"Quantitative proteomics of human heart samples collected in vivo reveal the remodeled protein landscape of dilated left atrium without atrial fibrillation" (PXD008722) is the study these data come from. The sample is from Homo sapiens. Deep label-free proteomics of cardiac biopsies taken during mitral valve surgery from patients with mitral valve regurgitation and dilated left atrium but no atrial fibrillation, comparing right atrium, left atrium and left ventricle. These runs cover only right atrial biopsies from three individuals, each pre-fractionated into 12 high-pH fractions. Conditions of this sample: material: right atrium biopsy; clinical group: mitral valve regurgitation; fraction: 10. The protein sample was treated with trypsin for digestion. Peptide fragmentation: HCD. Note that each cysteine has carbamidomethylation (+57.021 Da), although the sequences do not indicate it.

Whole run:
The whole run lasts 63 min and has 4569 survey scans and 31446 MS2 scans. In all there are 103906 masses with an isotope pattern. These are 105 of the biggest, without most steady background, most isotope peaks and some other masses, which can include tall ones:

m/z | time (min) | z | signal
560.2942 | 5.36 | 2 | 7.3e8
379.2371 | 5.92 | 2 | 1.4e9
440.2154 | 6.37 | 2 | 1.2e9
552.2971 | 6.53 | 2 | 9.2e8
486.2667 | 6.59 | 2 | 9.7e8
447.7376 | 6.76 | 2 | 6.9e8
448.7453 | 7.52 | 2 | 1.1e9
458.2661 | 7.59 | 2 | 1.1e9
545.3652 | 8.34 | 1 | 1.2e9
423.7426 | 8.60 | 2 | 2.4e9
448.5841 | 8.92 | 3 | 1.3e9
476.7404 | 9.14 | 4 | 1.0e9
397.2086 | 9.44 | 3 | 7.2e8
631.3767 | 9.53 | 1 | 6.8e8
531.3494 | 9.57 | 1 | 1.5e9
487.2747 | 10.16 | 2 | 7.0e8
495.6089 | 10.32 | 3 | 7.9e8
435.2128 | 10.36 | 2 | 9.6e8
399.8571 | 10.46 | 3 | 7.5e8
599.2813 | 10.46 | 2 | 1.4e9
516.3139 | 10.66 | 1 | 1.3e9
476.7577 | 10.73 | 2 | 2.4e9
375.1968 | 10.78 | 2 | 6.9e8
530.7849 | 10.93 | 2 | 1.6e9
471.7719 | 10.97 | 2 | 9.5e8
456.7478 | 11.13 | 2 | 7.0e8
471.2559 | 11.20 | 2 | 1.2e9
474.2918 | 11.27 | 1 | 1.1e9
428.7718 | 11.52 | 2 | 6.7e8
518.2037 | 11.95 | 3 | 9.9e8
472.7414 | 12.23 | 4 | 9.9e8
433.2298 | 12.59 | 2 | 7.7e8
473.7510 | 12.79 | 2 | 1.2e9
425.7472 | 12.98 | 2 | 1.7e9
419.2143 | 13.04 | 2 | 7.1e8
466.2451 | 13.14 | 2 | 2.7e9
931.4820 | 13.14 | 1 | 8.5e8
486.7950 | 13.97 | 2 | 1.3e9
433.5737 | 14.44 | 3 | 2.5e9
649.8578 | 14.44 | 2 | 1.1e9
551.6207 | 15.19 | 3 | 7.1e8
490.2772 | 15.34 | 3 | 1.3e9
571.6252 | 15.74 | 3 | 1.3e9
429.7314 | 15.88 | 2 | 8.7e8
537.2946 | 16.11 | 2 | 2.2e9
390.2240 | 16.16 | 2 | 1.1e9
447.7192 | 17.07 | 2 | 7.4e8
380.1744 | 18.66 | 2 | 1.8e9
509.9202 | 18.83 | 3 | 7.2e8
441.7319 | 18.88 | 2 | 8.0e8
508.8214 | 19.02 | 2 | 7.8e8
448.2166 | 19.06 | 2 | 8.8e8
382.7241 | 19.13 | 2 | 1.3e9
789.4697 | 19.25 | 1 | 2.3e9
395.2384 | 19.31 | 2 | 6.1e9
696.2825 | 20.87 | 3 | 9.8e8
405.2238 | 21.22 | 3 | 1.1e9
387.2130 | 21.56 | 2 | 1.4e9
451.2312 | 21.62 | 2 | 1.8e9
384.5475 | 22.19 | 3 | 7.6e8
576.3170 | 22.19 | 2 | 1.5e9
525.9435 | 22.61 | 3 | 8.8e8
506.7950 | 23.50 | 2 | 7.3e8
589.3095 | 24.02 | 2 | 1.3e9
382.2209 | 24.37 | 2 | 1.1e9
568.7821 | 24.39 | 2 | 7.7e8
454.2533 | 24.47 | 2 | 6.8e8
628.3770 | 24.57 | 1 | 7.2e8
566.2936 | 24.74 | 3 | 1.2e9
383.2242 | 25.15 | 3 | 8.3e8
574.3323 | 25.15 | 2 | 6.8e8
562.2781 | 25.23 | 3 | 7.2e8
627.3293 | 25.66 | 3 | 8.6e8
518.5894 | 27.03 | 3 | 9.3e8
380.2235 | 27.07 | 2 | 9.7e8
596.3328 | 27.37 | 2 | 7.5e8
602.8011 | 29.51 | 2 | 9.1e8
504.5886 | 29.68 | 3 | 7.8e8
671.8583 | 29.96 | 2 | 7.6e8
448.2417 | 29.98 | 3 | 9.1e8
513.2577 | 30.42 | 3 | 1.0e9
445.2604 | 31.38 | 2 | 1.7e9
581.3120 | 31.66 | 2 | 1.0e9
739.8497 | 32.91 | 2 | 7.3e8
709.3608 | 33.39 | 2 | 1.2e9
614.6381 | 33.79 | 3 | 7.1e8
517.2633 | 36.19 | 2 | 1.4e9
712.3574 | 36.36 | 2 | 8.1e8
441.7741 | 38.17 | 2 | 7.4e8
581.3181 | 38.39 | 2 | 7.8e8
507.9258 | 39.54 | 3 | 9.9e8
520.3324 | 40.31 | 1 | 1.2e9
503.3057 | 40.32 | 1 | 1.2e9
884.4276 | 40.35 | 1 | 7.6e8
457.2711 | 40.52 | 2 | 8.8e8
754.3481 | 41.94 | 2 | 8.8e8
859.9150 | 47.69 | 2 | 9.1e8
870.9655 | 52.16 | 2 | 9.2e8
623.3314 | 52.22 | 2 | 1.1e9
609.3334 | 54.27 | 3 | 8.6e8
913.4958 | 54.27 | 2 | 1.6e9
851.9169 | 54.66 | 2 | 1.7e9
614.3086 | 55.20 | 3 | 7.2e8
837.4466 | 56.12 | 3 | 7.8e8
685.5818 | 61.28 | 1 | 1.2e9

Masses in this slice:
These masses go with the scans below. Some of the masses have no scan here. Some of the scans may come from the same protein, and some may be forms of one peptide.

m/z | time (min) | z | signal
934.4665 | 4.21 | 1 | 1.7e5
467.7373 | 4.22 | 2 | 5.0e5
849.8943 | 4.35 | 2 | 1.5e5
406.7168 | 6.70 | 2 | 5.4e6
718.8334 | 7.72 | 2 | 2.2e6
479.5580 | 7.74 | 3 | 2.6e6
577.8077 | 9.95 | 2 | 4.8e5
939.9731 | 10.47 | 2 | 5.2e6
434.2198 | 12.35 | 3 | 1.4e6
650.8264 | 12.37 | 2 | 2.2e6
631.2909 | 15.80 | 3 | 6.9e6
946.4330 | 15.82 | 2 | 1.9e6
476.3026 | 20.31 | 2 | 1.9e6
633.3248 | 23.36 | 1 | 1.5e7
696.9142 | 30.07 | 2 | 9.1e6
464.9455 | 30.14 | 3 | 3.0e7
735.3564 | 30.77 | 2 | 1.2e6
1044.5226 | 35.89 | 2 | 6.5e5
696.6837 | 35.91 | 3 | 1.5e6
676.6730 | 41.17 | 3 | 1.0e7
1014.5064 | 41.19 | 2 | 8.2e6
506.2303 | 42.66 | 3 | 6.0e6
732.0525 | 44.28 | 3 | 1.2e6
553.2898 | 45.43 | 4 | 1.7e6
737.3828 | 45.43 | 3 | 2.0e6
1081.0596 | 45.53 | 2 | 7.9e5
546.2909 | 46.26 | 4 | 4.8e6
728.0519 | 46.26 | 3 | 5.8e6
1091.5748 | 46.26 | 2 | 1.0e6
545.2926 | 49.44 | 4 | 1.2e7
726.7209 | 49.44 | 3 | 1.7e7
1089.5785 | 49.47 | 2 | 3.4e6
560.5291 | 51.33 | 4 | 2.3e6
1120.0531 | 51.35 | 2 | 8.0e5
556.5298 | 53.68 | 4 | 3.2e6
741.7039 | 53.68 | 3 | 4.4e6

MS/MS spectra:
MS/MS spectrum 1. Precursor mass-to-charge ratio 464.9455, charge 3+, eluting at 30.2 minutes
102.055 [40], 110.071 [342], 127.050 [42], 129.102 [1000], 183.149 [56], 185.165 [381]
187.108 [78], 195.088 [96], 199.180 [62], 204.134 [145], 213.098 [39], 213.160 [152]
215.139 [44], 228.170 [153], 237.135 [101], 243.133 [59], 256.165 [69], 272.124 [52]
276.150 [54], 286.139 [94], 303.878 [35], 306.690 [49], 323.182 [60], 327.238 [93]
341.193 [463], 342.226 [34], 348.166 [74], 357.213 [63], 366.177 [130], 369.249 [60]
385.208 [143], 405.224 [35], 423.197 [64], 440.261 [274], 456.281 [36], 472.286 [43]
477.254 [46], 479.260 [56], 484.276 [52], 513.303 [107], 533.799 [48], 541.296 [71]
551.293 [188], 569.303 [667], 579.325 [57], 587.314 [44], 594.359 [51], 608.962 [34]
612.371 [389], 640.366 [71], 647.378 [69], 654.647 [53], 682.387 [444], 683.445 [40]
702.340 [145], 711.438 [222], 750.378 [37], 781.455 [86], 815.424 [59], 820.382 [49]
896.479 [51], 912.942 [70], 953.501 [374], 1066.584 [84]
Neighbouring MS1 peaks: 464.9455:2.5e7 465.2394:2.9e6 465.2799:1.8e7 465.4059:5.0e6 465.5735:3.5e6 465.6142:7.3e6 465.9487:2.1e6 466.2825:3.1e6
Explained peaks:
204.134 y_2
341.193 y_3
440.261 y_4
569.303 y_5
682.387 y_6
781.455 y_7
896.479 y_8
953.501 y_9
477.254 y_9++
1066.584 y_10
533.799 y_10++
647.378 y_12++
228.170 b_2
327.238 b_3
612.371 b_6
306.690 b_6++
711.438 b_7
129.102 y_1-H2O
187.108 y_2-NH3
323.182 y_3-H2O
551.293 y_5-H2O
276.150 y_5-H2O++
594.359 b_6-H2O
683.445 a_7
185.165 internal VL-CO
195.088 internal HG
213.160 internal VL
215.139 internal IE-CO
237.135 internal VH
243.133 internal IE
272.124 internal GDV
286.139 internal LGD
348.166 internal EVH-H2O
366.177 internal EVH
385.208 internal VLGD
423.197 internal EVHG
479.260 internal IEVH
102.055 imm E
110.071 imm H
Peptide: VKVLGDVIEVHGK
Est. probability: 99%
Alternative assignments: -
Protein: Alpha-crystallin B chain (CRYAB, P02511)

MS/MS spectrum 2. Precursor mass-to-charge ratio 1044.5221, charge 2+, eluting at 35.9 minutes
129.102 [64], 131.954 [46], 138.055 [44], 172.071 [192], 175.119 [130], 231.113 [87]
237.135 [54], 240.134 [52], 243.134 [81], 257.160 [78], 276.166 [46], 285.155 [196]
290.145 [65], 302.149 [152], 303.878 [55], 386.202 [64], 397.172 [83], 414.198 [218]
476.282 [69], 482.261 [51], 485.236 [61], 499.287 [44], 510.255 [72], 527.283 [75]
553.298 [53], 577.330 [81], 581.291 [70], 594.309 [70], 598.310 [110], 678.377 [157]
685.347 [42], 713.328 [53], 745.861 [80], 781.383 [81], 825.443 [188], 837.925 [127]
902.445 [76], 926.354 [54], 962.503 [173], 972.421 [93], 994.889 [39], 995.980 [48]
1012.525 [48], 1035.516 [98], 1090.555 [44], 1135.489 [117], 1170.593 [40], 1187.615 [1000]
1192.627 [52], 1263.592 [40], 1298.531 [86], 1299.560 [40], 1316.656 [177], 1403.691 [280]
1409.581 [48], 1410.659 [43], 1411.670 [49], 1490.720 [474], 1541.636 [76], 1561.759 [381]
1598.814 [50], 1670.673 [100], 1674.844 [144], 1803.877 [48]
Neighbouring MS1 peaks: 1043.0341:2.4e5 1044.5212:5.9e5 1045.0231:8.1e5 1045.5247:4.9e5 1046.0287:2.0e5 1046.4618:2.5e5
Explained peaks:
175.119 y_1
276.166 y_2
476.282 y_4
577.330 y_5
678.377 y_6
825.443 y_7
962.503 y_8
1090.555 y_9
1187.615 y_10
594.309 y_10++
1316.656 y_11
1403.691 y_12
1490.720 y_13
745.861 y_13++
1561.759 y_14
781.383 y_14++
1674.844 y_15
837.925 y_15++
1803.877 y_16
902.445 y_16++
172.071 b_2
285.155 b_3
414.198 b_4
527.283 b_5
685.347 b_7
1263.592 b_12
1410.659 b_13
1170.593 y_10-NH3
397.172 b_4-NH3
510.255 b_5-NH3
581.291 b_6-NH3
257.160 a_3
386.202 a_4
499.287 a_5
1035.516 prec-H2O++
243.134 internal IE
1411.670 b_13 isotope
Peptide: GNIELASSEPQHFTTTVTR
Est. probability: 99%
Alternative assignments: -
Protein: LIM and calponin homology domains-containing protein 1 (LIMCH1, Q9UPQ0)

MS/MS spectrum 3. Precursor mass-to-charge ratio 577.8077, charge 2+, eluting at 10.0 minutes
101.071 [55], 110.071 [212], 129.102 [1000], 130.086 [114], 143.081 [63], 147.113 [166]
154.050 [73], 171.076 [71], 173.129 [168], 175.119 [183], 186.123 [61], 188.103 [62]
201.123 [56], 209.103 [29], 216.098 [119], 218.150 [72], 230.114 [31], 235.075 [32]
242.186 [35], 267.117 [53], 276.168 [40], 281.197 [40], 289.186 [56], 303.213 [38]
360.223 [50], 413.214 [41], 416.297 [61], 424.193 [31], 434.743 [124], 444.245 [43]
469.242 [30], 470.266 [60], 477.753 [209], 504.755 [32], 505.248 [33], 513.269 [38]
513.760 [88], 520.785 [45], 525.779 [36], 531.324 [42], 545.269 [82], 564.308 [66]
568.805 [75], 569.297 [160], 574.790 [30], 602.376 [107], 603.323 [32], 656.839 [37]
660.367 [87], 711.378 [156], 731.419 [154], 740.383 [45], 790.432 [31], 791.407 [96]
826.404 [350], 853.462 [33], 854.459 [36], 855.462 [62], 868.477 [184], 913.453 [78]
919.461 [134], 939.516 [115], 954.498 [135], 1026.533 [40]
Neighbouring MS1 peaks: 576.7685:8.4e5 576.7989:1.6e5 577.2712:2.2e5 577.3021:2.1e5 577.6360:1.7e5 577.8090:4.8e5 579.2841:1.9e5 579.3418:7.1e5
Explained peaks:
147.113 y_1
303.213 y_2
416.297 y_3
602.376 y_4
731.419 y_5
868.477 y_6
434.743 y_6++
939.516 y_7
470.266 y_7++
520.785 y_8++
216.098 b_2
424.193 b_4
504.755 b_8++
129.102 y_1-H2O
130.086 y_1-NH3
188.103 a_2
568.805 prec-H2O++
569.297 prec-NH3++
110.071 imm H
Peptide: NTAHEWIRK
Est. probability: 99%
Alternative assignments: -
Protein: Protein FAM114A2 (FAM114A2, Q9NRY5)

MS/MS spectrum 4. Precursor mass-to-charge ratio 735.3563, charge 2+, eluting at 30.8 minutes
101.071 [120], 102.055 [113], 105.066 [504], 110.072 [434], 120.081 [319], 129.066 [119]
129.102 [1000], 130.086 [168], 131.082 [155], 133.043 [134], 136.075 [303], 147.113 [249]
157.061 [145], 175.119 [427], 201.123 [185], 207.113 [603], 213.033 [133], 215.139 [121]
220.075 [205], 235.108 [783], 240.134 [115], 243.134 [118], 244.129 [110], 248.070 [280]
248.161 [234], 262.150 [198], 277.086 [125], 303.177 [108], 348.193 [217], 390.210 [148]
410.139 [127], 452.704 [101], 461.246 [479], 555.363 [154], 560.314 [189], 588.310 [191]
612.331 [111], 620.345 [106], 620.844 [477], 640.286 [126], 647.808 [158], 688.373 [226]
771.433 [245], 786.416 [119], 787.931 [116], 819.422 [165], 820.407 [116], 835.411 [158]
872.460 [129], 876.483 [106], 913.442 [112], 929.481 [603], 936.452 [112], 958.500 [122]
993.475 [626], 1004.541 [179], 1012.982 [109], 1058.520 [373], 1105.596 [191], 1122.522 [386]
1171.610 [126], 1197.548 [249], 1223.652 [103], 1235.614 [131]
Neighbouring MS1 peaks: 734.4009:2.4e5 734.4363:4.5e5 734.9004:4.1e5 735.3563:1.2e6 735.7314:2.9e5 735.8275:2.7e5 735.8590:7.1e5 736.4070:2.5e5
Explained peaks:
175.119 y_1
262.150 y_2
390.210 y_3
461.246 y_4
560.314 y_5
688.373 y_6
835.411 y_7
936.452 y_8
993.475 y_9
1122.522 y_10
1235.614 y_11
235.108 b_2
348.193 b_3
872.460 y_8-CH4SO
929.481 y_9-CH4SO
1058.520 y_10-CH4SO
1171.610 y_11-CH4SO
207.113 a_2
101.071 imm Q
102.055 imm E
120.081 imm F
Peptide: SFLEGTM(ox)QVAQSR
Est. probability: 99%
Alternative assignments: -
Protein: F-BAR and double SH3 domains protein 2 (FCHSD2, O94868)

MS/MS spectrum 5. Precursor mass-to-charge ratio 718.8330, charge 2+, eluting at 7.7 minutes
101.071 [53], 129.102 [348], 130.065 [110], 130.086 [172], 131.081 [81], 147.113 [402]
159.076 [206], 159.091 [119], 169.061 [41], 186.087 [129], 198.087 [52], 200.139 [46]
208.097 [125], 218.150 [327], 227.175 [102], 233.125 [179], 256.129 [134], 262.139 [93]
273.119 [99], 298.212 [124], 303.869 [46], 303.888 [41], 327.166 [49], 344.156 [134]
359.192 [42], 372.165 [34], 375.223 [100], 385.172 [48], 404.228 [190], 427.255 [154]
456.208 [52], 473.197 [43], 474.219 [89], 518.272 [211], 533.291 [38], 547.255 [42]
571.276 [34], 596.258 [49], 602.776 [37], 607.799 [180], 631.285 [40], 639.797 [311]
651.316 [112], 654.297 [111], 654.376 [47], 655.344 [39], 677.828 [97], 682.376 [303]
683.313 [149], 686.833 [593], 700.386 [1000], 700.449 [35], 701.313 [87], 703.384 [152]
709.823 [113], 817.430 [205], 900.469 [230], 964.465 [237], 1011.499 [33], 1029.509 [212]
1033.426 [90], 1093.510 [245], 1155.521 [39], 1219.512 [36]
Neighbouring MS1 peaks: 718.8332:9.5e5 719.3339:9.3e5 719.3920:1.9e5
Explained peaks:
147.113 y_1
218.150 y_2
404.228 y_3
518.272 y_4
703.384 y_6
817.430 y_7
964.465 y_8
1093.510 y_9
547.255 y_9++
639.797 y_11++
683.313 y_12++
159.076 b_2
344.156 b_4
473.197 b_5
1033.426 b_10
1219.512 b_11
129.102 y_1-H2O
130.086 y_1-NH3
200.139 y_2-H2O
900.469 y_8-CH4SO
474.219 y_8-NH3++
1029.509 y_9-CH4SO
602.776 y_10-NH3++
607.799 y_11-CH4SO++
631.285 y_11-NH3++
651.316 y_12-CH4SO++
198.087 b_3-H2O
1155.521 b_11-CH4SO
131.081 a_2
686.833 prec-CH4SO++
709.823 prec-H2O++
186.087 internal GQ
273.119 internal SGQ
372.165 internal NWA
101.071 imm Q
159.091 imm W
Peptide: ASGQEM(ox)NGKNWAK
Est. probability: 99%
Alternative assignments: -
Protein: Tubulin polymerization-promoting protein family member 3 (TPPP3, Q9BW30)

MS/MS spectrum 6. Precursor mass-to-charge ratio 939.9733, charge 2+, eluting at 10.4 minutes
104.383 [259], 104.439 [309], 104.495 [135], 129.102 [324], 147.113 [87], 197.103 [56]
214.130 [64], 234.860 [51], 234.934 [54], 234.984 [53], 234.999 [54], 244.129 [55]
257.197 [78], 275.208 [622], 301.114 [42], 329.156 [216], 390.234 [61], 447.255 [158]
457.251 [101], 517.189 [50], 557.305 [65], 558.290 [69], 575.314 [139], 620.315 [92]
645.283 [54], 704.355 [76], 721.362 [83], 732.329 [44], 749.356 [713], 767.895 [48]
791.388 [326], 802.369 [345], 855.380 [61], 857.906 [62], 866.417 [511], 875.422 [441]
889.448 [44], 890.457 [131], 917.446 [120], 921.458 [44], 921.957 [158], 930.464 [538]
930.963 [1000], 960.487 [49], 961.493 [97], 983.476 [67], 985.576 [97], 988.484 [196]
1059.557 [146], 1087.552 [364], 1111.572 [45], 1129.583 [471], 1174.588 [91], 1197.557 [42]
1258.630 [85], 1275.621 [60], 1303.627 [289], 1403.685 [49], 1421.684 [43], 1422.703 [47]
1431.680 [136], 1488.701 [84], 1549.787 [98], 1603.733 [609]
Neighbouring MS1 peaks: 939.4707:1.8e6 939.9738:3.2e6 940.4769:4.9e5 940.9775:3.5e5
Explained peaks: none
Peptide: unknown

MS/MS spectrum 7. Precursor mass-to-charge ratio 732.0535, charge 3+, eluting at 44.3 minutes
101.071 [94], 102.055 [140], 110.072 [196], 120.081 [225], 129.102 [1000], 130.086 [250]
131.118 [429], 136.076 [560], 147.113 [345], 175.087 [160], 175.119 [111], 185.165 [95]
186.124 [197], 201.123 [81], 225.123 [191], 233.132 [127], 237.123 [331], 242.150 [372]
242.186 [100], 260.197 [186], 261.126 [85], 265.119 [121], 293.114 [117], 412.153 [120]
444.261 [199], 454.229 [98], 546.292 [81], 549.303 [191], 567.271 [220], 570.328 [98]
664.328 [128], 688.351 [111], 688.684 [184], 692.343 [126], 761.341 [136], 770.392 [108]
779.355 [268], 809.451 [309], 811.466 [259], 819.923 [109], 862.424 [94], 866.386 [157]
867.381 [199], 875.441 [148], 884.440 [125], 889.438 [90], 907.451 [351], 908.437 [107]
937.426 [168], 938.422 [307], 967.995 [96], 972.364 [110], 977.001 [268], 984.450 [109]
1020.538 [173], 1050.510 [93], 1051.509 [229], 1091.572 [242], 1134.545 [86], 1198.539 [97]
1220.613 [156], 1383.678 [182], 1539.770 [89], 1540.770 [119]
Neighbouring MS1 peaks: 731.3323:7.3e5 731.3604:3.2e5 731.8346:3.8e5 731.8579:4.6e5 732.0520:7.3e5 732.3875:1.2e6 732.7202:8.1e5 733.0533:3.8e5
Explained peaks:
147.113 y_1
260.197 y_2
549.303 y_4
664.328 y_5
779.355 y_6
907.451 y_7
454.229 y_7++
1020.538 y_8
1091.572 y_9
546.292 y_9++
1220.613 y_10
1383.678 y_11
692.343 y_11++
1539.770 y_13
770.392 y_13++
819.923 y_14++
884.440 y_15++
977.001 y_17++
242.150 b_2
811.466 b_8
129.102 y_1-H2O
130.086 y_1-NH3
242.186 y_2-H2O
444.261 y_3-H2O
761.341 y_6-H2O
889.438 y_7-H2O
875.441 y_15-H2O++
225.123 b_2-NH3
186.124 internal GK
265.119 internal YE-CO
293.114 internal YE
101.071 imm Q
102.055 imm E
136.076 imm Y
1540.770 y_13 isotope
Peptide: LQGKEVGVYEALKDDSW(ox)LK
Est. probability: 75%
Alternative assignments: -
Protein: Malate dehydrogenase, cytoplasmic (MDH1, P40925), if the peptide is right

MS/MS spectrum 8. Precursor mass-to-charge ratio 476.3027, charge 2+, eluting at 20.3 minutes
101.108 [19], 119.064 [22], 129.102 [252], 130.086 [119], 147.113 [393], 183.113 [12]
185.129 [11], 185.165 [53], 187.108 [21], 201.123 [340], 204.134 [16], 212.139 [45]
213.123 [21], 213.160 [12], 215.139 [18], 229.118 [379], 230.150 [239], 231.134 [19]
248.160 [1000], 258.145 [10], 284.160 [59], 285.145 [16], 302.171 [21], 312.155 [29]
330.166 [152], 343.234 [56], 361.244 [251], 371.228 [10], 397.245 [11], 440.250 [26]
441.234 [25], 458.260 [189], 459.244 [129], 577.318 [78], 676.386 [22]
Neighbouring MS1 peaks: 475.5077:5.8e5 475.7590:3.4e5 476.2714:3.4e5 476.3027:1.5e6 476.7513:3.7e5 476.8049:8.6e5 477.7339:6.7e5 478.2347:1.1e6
Explained peaks: none
Peptide: unidentified

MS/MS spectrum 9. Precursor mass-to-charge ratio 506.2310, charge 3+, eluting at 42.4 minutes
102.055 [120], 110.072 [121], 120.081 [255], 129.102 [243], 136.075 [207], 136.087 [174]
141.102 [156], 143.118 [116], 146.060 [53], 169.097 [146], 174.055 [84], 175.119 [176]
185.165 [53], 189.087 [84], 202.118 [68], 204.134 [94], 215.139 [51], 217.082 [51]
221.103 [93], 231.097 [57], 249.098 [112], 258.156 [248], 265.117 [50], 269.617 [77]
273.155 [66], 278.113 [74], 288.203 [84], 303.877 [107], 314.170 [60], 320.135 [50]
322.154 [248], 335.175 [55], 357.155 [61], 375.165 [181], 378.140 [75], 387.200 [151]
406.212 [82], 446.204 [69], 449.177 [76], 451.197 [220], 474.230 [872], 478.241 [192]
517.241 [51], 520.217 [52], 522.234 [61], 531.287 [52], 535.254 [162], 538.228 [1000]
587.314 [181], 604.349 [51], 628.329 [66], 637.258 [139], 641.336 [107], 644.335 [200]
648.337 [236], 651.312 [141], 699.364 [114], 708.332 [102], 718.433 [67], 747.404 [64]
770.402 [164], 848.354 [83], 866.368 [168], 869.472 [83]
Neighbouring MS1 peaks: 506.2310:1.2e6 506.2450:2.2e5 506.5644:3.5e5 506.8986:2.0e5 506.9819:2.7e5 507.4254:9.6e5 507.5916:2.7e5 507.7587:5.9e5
Explained peaks:
175.119 y_1
322.154 y_2
451.197 y_3
538.228 y_4
269.617 y_4++
651.312 y_5
708.332 y_6
169.097 b_2
446.204 b_4
866.368 b_8
258.156 y_2-CH4SO
387.200 y_3-CH4SO
474.230 y_4-CH4SO
520.217 y_4-H2O
587.314 y_5-CH4SO
644.335 y_6-CH4SO
848.354 b_8-H2O
141.102 a_2
357.155 internal PSW(kyn)-H2O
375.165 internal PSW(kyn)
522.234 internal PSW(kyn)F
637.258 internal PSW(kyn)FD
102.055 imm E
120.081 imm F
Peptide: APSW(kyn)FDTGLSEM(ox)R
Est. probability: 85%
Alternative assignments: -
Protein: Alpha-crystallin B chain (CRYAB, P02511)

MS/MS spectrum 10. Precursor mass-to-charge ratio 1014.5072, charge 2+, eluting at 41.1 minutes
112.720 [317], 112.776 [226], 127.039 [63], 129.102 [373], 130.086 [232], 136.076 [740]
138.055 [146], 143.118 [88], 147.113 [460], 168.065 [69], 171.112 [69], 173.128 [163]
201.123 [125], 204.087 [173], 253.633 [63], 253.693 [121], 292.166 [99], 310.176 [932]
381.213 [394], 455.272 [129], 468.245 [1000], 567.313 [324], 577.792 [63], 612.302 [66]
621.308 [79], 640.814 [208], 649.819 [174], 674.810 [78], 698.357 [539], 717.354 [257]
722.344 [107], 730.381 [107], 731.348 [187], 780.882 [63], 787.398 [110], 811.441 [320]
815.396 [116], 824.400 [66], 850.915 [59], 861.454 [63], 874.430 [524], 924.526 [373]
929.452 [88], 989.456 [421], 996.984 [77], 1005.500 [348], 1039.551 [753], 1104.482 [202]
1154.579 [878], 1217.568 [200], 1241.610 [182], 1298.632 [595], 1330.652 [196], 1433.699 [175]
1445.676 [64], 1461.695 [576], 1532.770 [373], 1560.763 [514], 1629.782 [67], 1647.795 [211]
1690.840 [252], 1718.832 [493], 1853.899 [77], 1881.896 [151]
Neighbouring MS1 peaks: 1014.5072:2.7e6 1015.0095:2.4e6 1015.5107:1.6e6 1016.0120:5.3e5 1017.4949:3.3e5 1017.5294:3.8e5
Explained peaks:
147.113 y_1
310.176 y_2
381.213 y_3
468.245 y_4
567.313 y_5
730.381 y_6
787.398 y_7
874.430 y_8
989.456 y_9
1104.482 y_10
1217.568 y_11
1330.652 y_12
1445.676 y_13
929.452 y_17++
171.112 b_2
455.272 b_5
698.357 b_7
811.441 b_8
924.526 b_9
1039.551 b_10
1154.579 b_11
577.792 b_11++
1241.610 b_12
621.308 b_12++
1298.632 b_13
649.819 b_13++
1461.695 b_14
731.348 b_14++
1560.763 b_15
780.882 b_15++
1647.795 b_16
824.400 b_16++
1718.832 b_17
1881.896 b_18
129.102 y_1-H2O
130.086 y_1-NH3
292.166 y_2-H2O
612.302 b_12-H2O++
640.814 b_13-H2O++
722.344 b_14-H2O++
1629.782 b_16-H2O
815.396 b_16-H2O++
850.915 b_17-H2O++
143.118 a_2
1433.699 a_14
1532.770 a_15
1690.840 a_17
1853.899 a_18
1005.500 prec-H2O++
136.076 imm Y
Peptide: GIAGRQDILDDSGYVSAYK
Est. probability: 99%
Alternative assignments: -
Protein: Tubulin polymerization-promoting protein family member 3 (TPPP3, Q9BW30)

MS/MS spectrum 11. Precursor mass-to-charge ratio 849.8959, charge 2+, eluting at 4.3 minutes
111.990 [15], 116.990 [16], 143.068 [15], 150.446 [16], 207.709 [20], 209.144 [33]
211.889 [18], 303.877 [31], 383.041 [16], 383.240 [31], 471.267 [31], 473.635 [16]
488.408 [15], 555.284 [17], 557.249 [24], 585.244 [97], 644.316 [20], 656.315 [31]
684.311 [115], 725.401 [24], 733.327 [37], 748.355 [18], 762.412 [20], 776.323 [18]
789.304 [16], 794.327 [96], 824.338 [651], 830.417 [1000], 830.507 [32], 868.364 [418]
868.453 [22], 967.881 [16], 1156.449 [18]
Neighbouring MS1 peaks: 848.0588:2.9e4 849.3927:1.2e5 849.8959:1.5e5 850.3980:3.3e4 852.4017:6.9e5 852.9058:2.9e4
Explained peaks: none
Peptide: unknown

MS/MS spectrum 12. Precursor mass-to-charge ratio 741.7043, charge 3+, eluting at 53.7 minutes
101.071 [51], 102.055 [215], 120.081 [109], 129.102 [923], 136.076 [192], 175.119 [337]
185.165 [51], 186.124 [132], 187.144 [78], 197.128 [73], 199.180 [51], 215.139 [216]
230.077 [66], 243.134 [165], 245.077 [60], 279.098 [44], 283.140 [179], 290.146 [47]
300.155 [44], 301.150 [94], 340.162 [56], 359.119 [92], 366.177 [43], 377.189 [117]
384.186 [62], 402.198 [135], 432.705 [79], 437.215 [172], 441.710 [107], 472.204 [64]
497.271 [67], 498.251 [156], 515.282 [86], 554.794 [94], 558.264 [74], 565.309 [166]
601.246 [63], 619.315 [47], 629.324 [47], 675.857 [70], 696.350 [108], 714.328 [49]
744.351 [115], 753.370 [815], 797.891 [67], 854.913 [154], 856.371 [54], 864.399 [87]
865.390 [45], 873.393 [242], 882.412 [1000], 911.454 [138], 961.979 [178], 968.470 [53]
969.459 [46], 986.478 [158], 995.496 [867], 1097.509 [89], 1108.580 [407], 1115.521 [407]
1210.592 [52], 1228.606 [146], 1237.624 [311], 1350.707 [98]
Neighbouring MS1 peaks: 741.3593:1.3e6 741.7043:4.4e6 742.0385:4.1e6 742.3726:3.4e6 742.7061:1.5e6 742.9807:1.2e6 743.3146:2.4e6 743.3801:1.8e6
Explained peaks:
175.119 y_1
290.146 y_2
437.215 y_3
565.309 y_4
696.350 y_5
753.370 y_6
377.189 y_6++
882.412 y_7
441.710 y_7++
995.496 y_8
498.251 y_8++
1108.580 y_9
554.794 y_9++
1237.624 y_10
619.315 y_10++
1350.707 y_11
675.857 y_11++
797.891 y_13++
854.913 y_14++
911.454 y_15++
961.979 y_16++
301.150 b_3
402.198 b_4
515.282 b_5
629.324 b_6
744.351 b_7
873.393 b_8
986.478 b_9
1115.521 b_10
558.264 b_10++
1228.606 b_11
340.162 y_5-NH3++
864.399 y_7-H2O
865.390 y_7-NH3
432.705 y_7-H2O++
283.140 b_3-H2O
384.186 b_4-H2O
497.271 b_5-H2O
856.371 b_8-NH3
968.470 b_9-H2O
969.459 b_9-NH3
1097.509 b_10-H2O
1210.592 b_11-H2O
186.124 internal GK
187.144 internal TL-CO
197.128 internal TL-H2O
215.139 internal TL
230.077 internal ND
243.134 internal EL
245.077 internal DE
300.155 internal IEG
359.119 internal NDE
472.204 internal LNDE
102.055 imm E
120.081 imm F
Peptide: DGKTLNDELEIIEGMKFDR
Est. probability: 99%
Alternative assignments: -
Protein: 60 kDa heat shock protein, mitochondrial (HSPD1, P10809)

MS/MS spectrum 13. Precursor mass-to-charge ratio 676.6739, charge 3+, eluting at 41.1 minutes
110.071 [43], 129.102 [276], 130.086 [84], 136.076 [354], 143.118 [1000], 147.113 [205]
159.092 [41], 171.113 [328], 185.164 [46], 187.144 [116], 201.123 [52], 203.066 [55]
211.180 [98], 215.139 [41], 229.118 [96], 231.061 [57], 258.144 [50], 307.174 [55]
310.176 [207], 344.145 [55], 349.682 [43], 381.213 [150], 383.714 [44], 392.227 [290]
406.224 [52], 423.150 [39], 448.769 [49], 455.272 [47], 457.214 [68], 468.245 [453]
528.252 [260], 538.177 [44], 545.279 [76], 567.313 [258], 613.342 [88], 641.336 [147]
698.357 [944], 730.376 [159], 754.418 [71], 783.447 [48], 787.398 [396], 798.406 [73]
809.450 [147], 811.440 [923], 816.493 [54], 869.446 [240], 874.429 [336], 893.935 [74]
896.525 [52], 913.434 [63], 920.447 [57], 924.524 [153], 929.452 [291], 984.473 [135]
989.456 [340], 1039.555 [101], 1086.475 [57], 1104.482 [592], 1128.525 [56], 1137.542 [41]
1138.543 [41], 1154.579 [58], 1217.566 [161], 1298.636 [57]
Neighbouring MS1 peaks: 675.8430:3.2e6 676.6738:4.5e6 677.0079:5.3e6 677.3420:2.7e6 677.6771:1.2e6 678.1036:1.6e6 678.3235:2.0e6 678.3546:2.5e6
Same neutral mass as scan 10, in a different charge state and at about the same time. The peaks in common include scan 10's y_5, y_6, y_7, y_8, y_9, y_10, y_11 and y_17++.
Explained peaks:
147.113 y_1
310.176 y_2
381.213 y_3
468.245 y_4
567.313 y_5
730.376 y_6
787.398 y_7
874.429 y_8
989.456 y_9
1104.482 y_10
1217.566 y_11
893.935 y_16++
929.452 y_17++
171.113 b_2
455.272 b_5
698.357 b_7
349.682 b_7++
811.440 b_8
406.224 b_8++
924.524 b_9
1039.555 b_10
1154.579 b_11
1298.636 b_13
129.102 y_1-H2O
130.086 y_1-NH3
1086.475 y_10-H2O
920.447 y_17-H2O++
1137.542 b_11-NH3
143.118 a_2
783.447 a_8
896.525 a_9
201.123 internal DI-CO
203.066 internal DS
229.118 internal DI
231.061 internal DD
258.144 internal VSA
344.145 internal LDD
423.150 internal DSGY
457.214 internal GRQD
136.076 imm Y
1138.543 b_11-NH3 isotope
Peptide: GIAGRQDILDDSGYVSAYK
Est. probability: 99%
Alternative assignments: -
Protein: Tubulin polymerization-promoting protein family member 3 (TPPP3, Q9BW30)

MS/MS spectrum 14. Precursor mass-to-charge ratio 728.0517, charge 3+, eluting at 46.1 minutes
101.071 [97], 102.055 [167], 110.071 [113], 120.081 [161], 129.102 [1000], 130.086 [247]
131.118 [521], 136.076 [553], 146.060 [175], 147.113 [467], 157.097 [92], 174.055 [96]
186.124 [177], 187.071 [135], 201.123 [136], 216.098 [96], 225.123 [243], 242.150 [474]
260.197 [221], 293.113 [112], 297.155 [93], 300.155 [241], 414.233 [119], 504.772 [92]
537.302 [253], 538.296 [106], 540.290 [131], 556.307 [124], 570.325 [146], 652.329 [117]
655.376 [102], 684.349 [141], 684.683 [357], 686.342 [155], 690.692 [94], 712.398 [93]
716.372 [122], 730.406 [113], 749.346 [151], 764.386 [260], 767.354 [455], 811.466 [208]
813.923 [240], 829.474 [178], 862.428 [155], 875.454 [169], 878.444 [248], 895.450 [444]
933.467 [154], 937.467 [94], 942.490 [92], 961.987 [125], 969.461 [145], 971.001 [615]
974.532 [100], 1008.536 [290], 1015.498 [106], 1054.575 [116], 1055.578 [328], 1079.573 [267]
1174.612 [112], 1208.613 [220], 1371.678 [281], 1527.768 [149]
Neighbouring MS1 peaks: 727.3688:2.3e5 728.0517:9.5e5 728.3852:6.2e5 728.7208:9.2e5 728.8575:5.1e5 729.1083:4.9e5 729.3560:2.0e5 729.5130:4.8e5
Explained peaks:
147.113 y_1
260.197 y_2
537.302 y_4
652.329 y_5
767.354 y_6
895.450 y_7
1008.536 y_8
504.772 y_8++
1079.573 y_9
540.290 y_9++
1208.613 y_10
1371.678 y_11
686.342 y_11++
1527.768 y_13
764.386 y_13++
813.923 y_14++
878.444 y_15++
942.490 y_16++
971.001 y_17++
242.150 b_2
556.307 b_5
655.376 b_6
712.398 b_7
811.466 b_8
974.532 b_9
1174.612 b_11
129.102 y_1-H2O
130.086 y_1-NH3
749.346 y_6-H2O
225.123 b_2-NH3
538.296 b_5-H2O
157.097 internal VG
186.124 internal GK
293.113 internal YE
414.233 internal GKEV
101.071 imm Q
102.055 imm E
136.076 imm Y
Peptide: LQGKEVGVYEALKDDSW(kyn)LK
Est. probability: 90%
Alternative assignments: -
Protein: Malate dehydrogenase, cytoplasmic (MDH1, P40925)

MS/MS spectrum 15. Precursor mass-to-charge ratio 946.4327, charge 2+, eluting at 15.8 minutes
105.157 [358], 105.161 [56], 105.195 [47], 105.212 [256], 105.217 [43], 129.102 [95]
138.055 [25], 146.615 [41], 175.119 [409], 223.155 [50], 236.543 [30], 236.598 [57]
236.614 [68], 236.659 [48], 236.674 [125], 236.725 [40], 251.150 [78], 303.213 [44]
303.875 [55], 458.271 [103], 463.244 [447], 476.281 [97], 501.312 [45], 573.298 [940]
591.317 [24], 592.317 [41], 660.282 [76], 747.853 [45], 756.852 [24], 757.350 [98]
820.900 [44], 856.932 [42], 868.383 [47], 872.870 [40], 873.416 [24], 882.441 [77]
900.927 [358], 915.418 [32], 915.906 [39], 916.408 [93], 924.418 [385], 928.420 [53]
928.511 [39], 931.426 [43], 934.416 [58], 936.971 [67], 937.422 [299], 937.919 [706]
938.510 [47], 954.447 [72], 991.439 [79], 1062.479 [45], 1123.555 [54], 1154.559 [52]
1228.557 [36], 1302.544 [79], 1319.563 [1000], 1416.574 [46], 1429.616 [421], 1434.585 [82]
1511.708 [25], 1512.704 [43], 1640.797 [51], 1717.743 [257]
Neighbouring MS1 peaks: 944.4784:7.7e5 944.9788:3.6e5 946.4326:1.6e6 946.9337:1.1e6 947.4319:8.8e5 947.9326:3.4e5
Explained peaks:
175.119 y_1
303.213 y_2
463.244 y_3
934.416 y_7
991.439 y_8
1062.479 y_9
1319.563 y_11
660.282 y_11++
1434.585 y_12
458.271 b_4
573.298 b_5
1154.559 b_11
1429.616 b_13
1717.743 b_15
916.408 y_7-H2O
1302.544 y_11-NH3
1416.574 y_12-H2O
937.422 prec-H2O++
937.919 prec-NH3++
Peptide: TSIRDPCAGPVCDCKR
Est. probability: 99%
Alternative assignments: -
Protein: Voltage-dependent calcium channel subunit alpha-2/delta-1 (CACNA2D1, P54289)

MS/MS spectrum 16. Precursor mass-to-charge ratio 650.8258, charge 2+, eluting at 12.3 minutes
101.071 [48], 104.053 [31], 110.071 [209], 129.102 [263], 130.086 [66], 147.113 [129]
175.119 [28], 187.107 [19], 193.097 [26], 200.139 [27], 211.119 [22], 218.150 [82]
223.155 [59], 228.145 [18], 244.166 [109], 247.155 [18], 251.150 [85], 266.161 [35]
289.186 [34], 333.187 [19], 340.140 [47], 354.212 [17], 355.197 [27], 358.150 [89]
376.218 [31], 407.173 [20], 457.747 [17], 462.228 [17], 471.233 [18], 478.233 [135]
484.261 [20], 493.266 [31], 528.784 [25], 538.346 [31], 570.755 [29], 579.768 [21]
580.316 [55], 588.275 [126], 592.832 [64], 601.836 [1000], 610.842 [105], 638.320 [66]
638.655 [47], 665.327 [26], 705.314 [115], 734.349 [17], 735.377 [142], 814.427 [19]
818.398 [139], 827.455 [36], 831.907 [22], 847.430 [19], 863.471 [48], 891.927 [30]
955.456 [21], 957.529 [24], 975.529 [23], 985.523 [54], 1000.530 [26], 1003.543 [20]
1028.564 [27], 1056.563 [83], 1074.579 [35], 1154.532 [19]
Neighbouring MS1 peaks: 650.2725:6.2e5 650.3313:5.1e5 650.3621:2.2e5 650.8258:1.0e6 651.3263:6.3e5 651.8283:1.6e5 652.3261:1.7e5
Explained peaks:
147.113 y_1
218.150 y_2
289.186 y_3
376.218 y_4
665.327 y_7
228.145 b_2
1154.532 b_11
129.102 y_1-H2O
130.086 y_1-NH3
200.139 y_2-H2O
734.349 y_8-H3PO4
847.430 y_9-H3PO4
975.529 y_10-H3PO4
211.119 b_2-NH3
538.346 b_5-H3PO4
827.455 b_8-H3PO4
457.747 b_9-H3PO4++
985.523 b_10-H3PO4
493.266 b_10-H3PO4++
1056.563 b_11-H3PO4
528.784 b_11-H3PO4++
601.836 prec-H3PO4++
104.053 imm M
Peptide: ARKLS(ph)SAMSAAK
Est. probability: 95%
Alternative assignments: -
Protein: Malate dehydrogenase, cytoplasmic (MDH1, P40925)

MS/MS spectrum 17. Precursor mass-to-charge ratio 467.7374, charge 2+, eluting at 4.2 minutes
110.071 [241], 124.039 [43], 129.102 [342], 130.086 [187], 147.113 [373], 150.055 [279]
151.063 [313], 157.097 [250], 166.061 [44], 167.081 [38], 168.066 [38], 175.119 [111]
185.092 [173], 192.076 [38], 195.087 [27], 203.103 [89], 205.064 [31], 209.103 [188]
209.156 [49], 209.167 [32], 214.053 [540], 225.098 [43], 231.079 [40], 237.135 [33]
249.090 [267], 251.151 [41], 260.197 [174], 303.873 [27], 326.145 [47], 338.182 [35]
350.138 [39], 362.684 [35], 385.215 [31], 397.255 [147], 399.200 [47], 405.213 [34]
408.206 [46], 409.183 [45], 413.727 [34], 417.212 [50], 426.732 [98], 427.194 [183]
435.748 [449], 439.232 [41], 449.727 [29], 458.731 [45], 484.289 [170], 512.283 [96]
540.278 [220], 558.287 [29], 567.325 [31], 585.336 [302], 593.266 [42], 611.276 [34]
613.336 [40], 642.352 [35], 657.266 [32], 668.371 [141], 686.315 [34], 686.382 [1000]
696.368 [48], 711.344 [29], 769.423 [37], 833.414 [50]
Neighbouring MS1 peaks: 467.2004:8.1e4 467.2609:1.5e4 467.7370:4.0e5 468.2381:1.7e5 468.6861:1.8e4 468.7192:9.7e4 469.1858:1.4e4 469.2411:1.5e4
Explained peaks:
147.113 y_1
260.197 y_2
397.255 y_3
484.289 y_4
585.336 y_5
686.382 y_6
833.414 y_7
417.212 y_7++
249.090 b_2
350.138 b_3
129.102 y_1-H2O
130.086 y_1-NH3
567.325 y_5-H2O
668.371 y_6-H2O
769.423 y_7-CH4SO
385.215 y_7-CH4SO++
408.206 y_7-H2O++
185.092 b_2-CH4SO
231.079 b_2-H2O
611.276 b_6-CH4SO
657.266 b_6-H2O
458.731 prec-H2O++
203.103 internal TT
225.098 internal SH
251.151 internal HL
326.145 internal TSH
338.182 internal SHL
427.194 internal TTSH
439.232 internal TSHL
110.071 imm H
Peptide: TM(ox)TTSHLK
Est. probability: 99%
Alternative assignments: -
Protein: Dr1-associated corepressor (DRAP1, Q14919)

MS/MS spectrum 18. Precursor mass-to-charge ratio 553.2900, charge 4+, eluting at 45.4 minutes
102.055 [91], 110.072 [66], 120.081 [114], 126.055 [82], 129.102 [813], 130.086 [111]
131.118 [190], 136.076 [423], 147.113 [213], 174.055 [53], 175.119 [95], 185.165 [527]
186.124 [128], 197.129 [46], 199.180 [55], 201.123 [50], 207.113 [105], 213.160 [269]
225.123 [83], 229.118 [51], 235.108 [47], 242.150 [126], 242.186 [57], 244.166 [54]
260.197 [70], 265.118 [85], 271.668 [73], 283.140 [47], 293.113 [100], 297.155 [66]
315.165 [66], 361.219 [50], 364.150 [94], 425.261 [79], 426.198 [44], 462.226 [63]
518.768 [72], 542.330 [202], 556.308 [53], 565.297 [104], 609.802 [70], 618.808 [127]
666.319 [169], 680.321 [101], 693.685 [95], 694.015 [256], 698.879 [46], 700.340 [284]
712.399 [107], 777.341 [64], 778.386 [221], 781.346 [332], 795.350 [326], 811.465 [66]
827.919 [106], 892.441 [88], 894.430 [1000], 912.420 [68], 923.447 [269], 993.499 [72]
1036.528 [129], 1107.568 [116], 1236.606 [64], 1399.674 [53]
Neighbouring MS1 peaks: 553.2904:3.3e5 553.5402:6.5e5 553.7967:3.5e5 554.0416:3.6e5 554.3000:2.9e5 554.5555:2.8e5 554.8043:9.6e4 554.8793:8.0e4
Relative to scan 14, this peptide measures about 28.00 Da heavier. Shared peaks include that scan's b_2, b_5, b_7, b_8, y_1 and y_2. Moved by the same mass: that scan's y_4 to 565.297, y_5 to 680.321, y_6 to 795.350, y_7 to 923.447, y_8 to 1036.528.
Explained peaks:
147.113 y_1
260.197 y_2
565.297 y_4
680.321 y_5
795.350 y_6
923.447 y_7
462.226 y_7++
1036.528 y_8
518.768 y_8++
1107.568 y_9
1236.606 y_10
618.808 y_10++
1399.674 y_11
700.340 y_11++
778.386 y_13++
827.919 y_14++
892.441 y_15++
242.150 b_2
556.308 b_5
712.399 b_7
811.465 b_8
129.102 y_1-H2O
130.086 y_1-NH3
242.186 y_2-H2O
777.341 y_6-H2O
609.802 y_10-H2O++
225.123 b_2-NH3
297.155 internal GKE-H2O
315.165 internal GKE
364.150 internal YEA
102.055 imm E
136.076 imm Y
Peptide: LQGKEVGVYEALKDDSW(diox)LK
Est. probability: 85%
Alternative assignments: -
Protein: Malate dehydrogenase, cytoplasmic (MDH1, P40925)

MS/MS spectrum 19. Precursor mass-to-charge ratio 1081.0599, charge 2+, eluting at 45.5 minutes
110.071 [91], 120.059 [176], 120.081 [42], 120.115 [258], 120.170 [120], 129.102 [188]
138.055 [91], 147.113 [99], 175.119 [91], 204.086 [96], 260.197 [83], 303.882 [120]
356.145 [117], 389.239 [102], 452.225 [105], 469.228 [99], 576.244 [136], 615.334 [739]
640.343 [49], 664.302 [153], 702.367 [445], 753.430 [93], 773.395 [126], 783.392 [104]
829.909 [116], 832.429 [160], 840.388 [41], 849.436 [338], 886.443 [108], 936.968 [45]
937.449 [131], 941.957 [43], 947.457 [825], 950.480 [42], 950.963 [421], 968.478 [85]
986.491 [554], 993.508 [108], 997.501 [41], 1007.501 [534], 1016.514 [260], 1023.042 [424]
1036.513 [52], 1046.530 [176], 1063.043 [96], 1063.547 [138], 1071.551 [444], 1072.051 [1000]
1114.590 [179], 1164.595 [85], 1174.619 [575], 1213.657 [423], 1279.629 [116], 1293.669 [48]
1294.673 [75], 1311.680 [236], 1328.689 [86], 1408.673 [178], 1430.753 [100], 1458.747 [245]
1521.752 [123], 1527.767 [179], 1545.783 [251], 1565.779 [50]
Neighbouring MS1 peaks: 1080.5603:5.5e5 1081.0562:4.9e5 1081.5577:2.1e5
Explained peaks:
147.113 y_1
260.197 y_2
389.239 y_3
615.334 y_5
702.367 y_6
849.436 y_7
986.491 y_8
1114.590 y_9
1213.657 y_10
1328.689 y_11
1023.042 y_17++
832.429 b_7
947.457 b_8
1046.530 b_9
1174.619 b_10
1311.680 b_11
1458.747 b_12
1545.783 b_13
773.395 b_13++
886.443 b_15++
950.963 b_16++
1007.501 b_17++
129.102 y_1-H2O
968.478 y_8-H2O
1293.669 b_11-H2O
1527.767 b_13-H2O
941.957 b_16-H2O++
1430.753 a_12
1071.551 prec-H2O++
1072.051 prec-NH3++
356.145 internal PEE
469.228 internal PEEL
110.071 imm H
120.081 imm F
1294.673 b_11-H2O isotope
Peptide: DRFSVNLDVKHFSPEELK selected as M+1
Est. probability: 99%
Alternative assignments: -
Protein: Alpha-crystallin B chain (CRYAB, P02511)

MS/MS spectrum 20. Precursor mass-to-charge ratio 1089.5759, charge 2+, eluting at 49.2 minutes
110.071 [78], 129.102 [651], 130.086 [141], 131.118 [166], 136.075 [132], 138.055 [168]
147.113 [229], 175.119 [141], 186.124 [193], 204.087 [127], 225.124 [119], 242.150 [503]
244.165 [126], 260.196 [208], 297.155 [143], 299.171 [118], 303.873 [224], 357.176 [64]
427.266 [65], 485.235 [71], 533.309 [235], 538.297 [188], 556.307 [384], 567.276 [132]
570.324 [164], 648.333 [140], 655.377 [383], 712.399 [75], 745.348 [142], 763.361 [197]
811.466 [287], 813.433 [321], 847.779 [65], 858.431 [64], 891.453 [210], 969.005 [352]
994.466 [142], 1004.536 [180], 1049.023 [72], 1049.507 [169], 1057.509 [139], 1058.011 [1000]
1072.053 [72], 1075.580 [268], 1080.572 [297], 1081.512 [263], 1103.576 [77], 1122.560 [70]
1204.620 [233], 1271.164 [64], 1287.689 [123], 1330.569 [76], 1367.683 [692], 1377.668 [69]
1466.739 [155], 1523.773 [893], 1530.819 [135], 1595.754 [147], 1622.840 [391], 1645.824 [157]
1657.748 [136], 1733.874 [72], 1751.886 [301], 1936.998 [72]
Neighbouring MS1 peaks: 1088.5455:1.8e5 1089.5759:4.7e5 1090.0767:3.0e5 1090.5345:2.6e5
Compared with scan 14, this peptide measures about 4.00 Da lighter. The peaks in common include that scan's b_2, b_5, b_6, b_7, b_8, y_1 and y_2. Shifted by that mass: that scan's y_4 to 533.309, y_5 to 648.333, y_6 to 763.361, y_7 to 891.453, y_8 to 1004.536.
Explained peaks:
147.113 y_1
260.196 y_2
533.309 y_4
648.333 y_5
763.361 y_6
891.453 y_7
1004.536 y_8
1075.580 y_9
538.297 y_9++
1204.620 y_10
1367.683 y_11
1466.739 y_12
1523.773 y_13
1622.840 y_14
1751.886 y_15
1936.998 y_17
969.005 y_17++
242.150 b_2
299.171 b_3
427.266 b_4
556.307 b_5
655.377 b_6
712.399 b_7
811.466 b_8
1103.576 b_10
1287.689 b_12
1530.819 b_14
129.102 y_1-H2O
130.086 y_1-NH3
745.348 y_6-H2O
1733.874 y_15-H2O
225.124 b_2-NH3
858.431 b_16-NH3++
1080.572 prec-H2O++
186.124 internal GK
136.075 imm Y
Peptide: LQGKEVGVYEALKDDSWLK
Est. probability: 99%
Alternative assignments: -
Protein: Malate dehydrogenase, cytoplasmic (MDH1, P40925)

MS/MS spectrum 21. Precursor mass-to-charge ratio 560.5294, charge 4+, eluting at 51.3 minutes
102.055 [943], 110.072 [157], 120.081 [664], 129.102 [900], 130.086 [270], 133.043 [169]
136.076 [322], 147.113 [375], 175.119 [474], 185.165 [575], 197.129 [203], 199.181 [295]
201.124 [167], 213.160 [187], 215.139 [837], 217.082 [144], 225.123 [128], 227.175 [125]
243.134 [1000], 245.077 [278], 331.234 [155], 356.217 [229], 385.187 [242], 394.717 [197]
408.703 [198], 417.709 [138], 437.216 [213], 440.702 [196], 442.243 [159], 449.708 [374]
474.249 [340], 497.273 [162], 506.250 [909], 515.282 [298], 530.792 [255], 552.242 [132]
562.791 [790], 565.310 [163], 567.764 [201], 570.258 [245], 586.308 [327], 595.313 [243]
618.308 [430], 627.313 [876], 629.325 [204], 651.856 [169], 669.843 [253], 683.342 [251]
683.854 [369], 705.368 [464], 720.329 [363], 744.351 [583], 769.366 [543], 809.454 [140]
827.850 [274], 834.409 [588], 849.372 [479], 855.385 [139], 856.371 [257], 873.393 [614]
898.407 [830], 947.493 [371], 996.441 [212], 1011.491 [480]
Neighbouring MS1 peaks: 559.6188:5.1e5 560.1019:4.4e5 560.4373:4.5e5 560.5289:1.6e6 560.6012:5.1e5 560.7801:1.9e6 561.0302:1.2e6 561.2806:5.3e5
Relative to scan 12, the neutral mass is about 16.00 Da heavier. The peaks in common include that scan's b_5, b_6, b_7, b_8, y_1, y_3 and y_4. Shifted by that mass, divided by the ion's charge: that scan's y_6 to 769.366, y_6++ to 385.187, y_7 to 898.407, y_7++ to 449.708, y_8 to 1011.491.
Explained peaks:
175.119 y_1
437.216 y_3
565.310 y_4
769.366 y_6
385.187 y_6++
898.407 y_7
449.708 y_7++
1011.491 y_8
506.250 y_8++
562.791 y_9++
627.313 y_10++
683.854 y_11++
515.282 b_5
629.325 b_6
744.351 b_7
873.393 b_8
705.368 y_6-CH4SO
834.409 y_7-CH4SO
417.709 y_7-CH4SO++
440.702 y_7-H2O++
947.493 y_8-CH4SO
474.249 y_8-CH4SO++
530.792 y_9-CH4SO++
595.313 y_10-CH4SO++
618.308 y_10-H2O++
651.856 y_11-CH4SO++
497.273 b_5-H2O
855.385 b_8-H2O
856.371 b_8-NH3
197.129 internal TL-H2O
199.181 internal II-CO
215.139 internal TL
217.082 internal DE-CO
225.123 internal EL-H2O
227.175 internal II
243.134 internal EL
245.077 internal DE
356.217 internal LEI
102.055 imm E
120.081 imm F
Peptide: DGKTLNDELEIIEGM(ox)KFDR
Est. probability: 99%
Alternative assignments: -
Protein: 60 kDa heat shock protein, mitochondrial (HSPD1, P10809)

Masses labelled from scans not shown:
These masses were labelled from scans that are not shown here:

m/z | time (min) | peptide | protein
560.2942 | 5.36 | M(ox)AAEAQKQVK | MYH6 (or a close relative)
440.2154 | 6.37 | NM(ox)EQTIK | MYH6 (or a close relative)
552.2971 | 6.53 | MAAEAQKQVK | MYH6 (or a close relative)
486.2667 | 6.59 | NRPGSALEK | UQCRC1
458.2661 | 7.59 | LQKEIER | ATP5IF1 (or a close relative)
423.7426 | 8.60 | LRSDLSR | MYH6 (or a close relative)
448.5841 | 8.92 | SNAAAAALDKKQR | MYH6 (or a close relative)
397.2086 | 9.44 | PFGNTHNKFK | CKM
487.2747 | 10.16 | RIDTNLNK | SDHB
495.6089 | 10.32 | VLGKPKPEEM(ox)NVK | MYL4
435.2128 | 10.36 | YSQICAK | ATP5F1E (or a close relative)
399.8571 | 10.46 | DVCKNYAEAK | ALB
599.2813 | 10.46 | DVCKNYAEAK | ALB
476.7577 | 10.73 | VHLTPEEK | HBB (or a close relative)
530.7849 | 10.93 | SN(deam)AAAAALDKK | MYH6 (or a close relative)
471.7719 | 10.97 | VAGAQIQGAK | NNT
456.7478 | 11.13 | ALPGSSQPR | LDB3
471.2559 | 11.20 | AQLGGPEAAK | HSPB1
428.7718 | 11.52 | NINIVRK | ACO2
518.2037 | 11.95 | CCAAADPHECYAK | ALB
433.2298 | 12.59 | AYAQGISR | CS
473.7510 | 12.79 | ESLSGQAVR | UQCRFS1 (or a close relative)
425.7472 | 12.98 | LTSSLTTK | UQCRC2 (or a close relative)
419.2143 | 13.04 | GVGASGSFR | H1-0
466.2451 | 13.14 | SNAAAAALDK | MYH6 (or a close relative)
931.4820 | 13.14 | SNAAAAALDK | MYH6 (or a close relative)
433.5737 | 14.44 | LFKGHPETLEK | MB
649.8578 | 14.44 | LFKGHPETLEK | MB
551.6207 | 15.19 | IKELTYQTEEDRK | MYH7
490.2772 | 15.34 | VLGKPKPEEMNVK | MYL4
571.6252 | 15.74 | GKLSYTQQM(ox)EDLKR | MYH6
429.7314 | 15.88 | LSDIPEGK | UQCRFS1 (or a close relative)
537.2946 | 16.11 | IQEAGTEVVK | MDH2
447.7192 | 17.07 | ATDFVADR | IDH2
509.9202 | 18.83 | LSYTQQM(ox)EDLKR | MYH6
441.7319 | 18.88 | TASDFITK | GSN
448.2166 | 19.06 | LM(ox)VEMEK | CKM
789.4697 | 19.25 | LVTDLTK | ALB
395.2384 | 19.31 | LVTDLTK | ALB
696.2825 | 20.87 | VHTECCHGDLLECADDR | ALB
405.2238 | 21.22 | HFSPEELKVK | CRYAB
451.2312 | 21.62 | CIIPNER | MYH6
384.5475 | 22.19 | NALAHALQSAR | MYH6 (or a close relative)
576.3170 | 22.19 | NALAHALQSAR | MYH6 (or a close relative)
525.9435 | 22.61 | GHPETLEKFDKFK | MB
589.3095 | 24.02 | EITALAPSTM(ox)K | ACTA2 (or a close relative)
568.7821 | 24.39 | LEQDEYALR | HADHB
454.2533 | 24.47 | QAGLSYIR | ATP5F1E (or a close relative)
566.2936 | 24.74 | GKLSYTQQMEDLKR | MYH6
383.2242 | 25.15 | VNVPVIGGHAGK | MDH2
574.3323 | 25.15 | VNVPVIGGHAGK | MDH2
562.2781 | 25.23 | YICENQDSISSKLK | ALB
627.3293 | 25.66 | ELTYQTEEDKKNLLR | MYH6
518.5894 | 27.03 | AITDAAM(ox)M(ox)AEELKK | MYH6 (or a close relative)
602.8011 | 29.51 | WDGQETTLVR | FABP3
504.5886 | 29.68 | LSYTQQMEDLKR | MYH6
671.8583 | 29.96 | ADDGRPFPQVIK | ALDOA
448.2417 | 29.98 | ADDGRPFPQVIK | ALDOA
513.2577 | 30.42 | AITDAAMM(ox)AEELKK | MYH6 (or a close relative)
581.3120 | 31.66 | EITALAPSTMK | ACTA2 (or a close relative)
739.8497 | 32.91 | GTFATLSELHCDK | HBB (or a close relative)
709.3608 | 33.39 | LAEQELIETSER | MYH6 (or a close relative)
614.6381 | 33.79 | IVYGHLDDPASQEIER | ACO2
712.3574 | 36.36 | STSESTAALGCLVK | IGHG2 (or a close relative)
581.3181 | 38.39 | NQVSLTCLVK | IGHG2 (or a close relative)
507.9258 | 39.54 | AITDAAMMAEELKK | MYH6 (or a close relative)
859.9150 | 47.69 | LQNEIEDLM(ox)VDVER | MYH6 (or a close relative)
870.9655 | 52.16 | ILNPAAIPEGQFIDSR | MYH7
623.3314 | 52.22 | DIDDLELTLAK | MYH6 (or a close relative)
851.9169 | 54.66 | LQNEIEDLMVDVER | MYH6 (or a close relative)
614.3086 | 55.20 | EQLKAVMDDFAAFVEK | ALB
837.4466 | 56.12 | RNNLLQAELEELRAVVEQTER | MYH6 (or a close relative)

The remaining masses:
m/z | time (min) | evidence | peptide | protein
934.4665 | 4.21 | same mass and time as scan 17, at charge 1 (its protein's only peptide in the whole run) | TM(ox)TTSHLK | DRAP1 (rests on one peptide)
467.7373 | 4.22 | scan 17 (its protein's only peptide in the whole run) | TM(ox)TTSHLK | DRAP1 (rests on one peptide)
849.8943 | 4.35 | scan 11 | unknown | -
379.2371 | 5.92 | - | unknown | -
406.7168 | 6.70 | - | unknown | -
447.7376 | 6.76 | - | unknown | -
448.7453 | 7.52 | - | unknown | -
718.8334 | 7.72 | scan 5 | ASGQEM(ox)NGKNWAK | TPPP3
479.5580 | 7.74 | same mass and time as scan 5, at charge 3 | ASGQEM(ox)NGKNWAK | TPPP3
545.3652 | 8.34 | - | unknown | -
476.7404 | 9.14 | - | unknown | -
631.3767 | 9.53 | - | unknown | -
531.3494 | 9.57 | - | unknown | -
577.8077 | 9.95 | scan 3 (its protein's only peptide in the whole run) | NTAHEWIRK | FAM114A2 (rests on one peptide)
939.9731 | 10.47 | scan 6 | unknown | -
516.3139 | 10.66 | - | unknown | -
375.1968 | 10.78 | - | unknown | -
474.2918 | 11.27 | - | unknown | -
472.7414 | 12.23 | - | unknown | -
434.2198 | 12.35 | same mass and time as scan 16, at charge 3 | ARKLS(ph)SAMSAAK | MDH1
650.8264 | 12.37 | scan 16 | ARKLS(ph)SAMSAAK | MDH1
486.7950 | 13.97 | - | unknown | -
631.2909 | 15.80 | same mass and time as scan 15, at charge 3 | TSIRDPCAGPVCDCKR | CACNA2D1
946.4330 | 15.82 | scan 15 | TSIRDPCAGPVCDCKR | CACNA2D1
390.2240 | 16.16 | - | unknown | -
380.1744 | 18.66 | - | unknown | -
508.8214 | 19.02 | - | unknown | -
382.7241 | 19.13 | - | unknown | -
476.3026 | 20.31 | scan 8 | unknown | -
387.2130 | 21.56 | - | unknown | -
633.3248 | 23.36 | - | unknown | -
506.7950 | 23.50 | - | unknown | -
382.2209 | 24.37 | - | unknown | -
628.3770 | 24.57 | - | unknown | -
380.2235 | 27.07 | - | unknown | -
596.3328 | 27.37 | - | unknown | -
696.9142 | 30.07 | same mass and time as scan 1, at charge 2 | VKVLGDVIEVHGK | CRYAB
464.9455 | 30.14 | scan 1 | VKVLGDVIEVHGK | CRYAB
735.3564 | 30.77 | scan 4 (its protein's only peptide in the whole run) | SFLEGTM(ox)QVAQSR | FCHSD2 (rests on one peptide)
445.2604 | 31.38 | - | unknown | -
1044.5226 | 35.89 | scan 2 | GNIELASSEPQHFTTTVTR | LIMCH1
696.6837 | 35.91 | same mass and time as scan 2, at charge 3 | GNIELASSEPQHFTTTVTR | LIMCH1
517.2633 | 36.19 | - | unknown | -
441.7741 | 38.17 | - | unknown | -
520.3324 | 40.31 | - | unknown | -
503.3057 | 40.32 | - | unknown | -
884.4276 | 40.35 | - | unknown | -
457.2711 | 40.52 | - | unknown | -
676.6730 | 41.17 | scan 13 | GIAGRQDILDDSGYVSAYK | TPPP3
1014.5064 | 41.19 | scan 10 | GIAGRQDILDDSGYVSAYK | TPPP3
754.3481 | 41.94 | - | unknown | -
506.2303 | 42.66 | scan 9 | APSW(kyn)FDTGLSEM(ox)R | CRYAB
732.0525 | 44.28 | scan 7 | LQGKEVGVYEALKDDSW(ox)LK (uncertain) | MDH1, if the peptide is right
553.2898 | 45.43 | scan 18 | LQGKEVGVYEALKDDSW(diox)LK | MDH1
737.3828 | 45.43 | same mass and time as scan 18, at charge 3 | LQGKEVGVYEALKDDSW(diox)LK | MDH1
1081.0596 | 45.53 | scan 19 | DRFSVNLDVKHFSPEELK selected as M+1 | CRYAB
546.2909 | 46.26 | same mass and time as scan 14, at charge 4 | LQGKEVGVYEALKDDSW(kyn)LK | MDH1
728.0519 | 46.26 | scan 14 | LQGKEVGVYEALKDDSW(kyn)LK | MDH1
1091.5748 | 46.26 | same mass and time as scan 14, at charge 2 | LQGKEVGVYEALKDDSW(kyn)LK | MDH1
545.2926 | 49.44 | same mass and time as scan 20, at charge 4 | LQGKEVGVYEALKDDSWLK | MDH1
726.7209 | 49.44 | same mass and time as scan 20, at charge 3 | LQGKEVGVYEALKDDSWLK | MDH1
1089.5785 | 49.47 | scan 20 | LQGKEVGVYEALKDDSWLK | MDH1
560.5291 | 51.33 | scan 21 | DGKTLNDELEIIEGM(ox)KFDR | HSPD1
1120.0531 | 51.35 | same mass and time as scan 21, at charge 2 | DGKTLNDELEIIEGM(ox)KFDR | HSPD1
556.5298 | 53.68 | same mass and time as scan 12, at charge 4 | DGKTLNDELEIIEGMKFDR | HSPD1
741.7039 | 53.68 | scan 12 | DGKTLNDELEIIEGMKFDR | HSPD1
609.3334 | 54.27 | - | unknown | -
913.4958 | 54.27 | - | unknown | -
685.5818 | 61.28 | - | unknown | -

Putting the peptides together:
- Scans 1, 9 and 19: 3 peptides of Alpha-crystallin B chain (CRYAB, P02511). These scans cover residues 57-69 and 73-103 of its 175 residues.
- Scans 5, 10 and 13: 2 peptides of Tubulin polymerization-promoting protein family member 3 (TPPP3, Q9BW30). These scans cover residues 25-37 and 147-165 of its 176 residues.
- Scans 14, 16, 18 and 20: 2 peptides of Malate dehydrogenase, cytoplasmic (MDH1, P40925). These scans cover residues 202-220 and 237-248 of its 334 residues. Scan 7 may belong here too.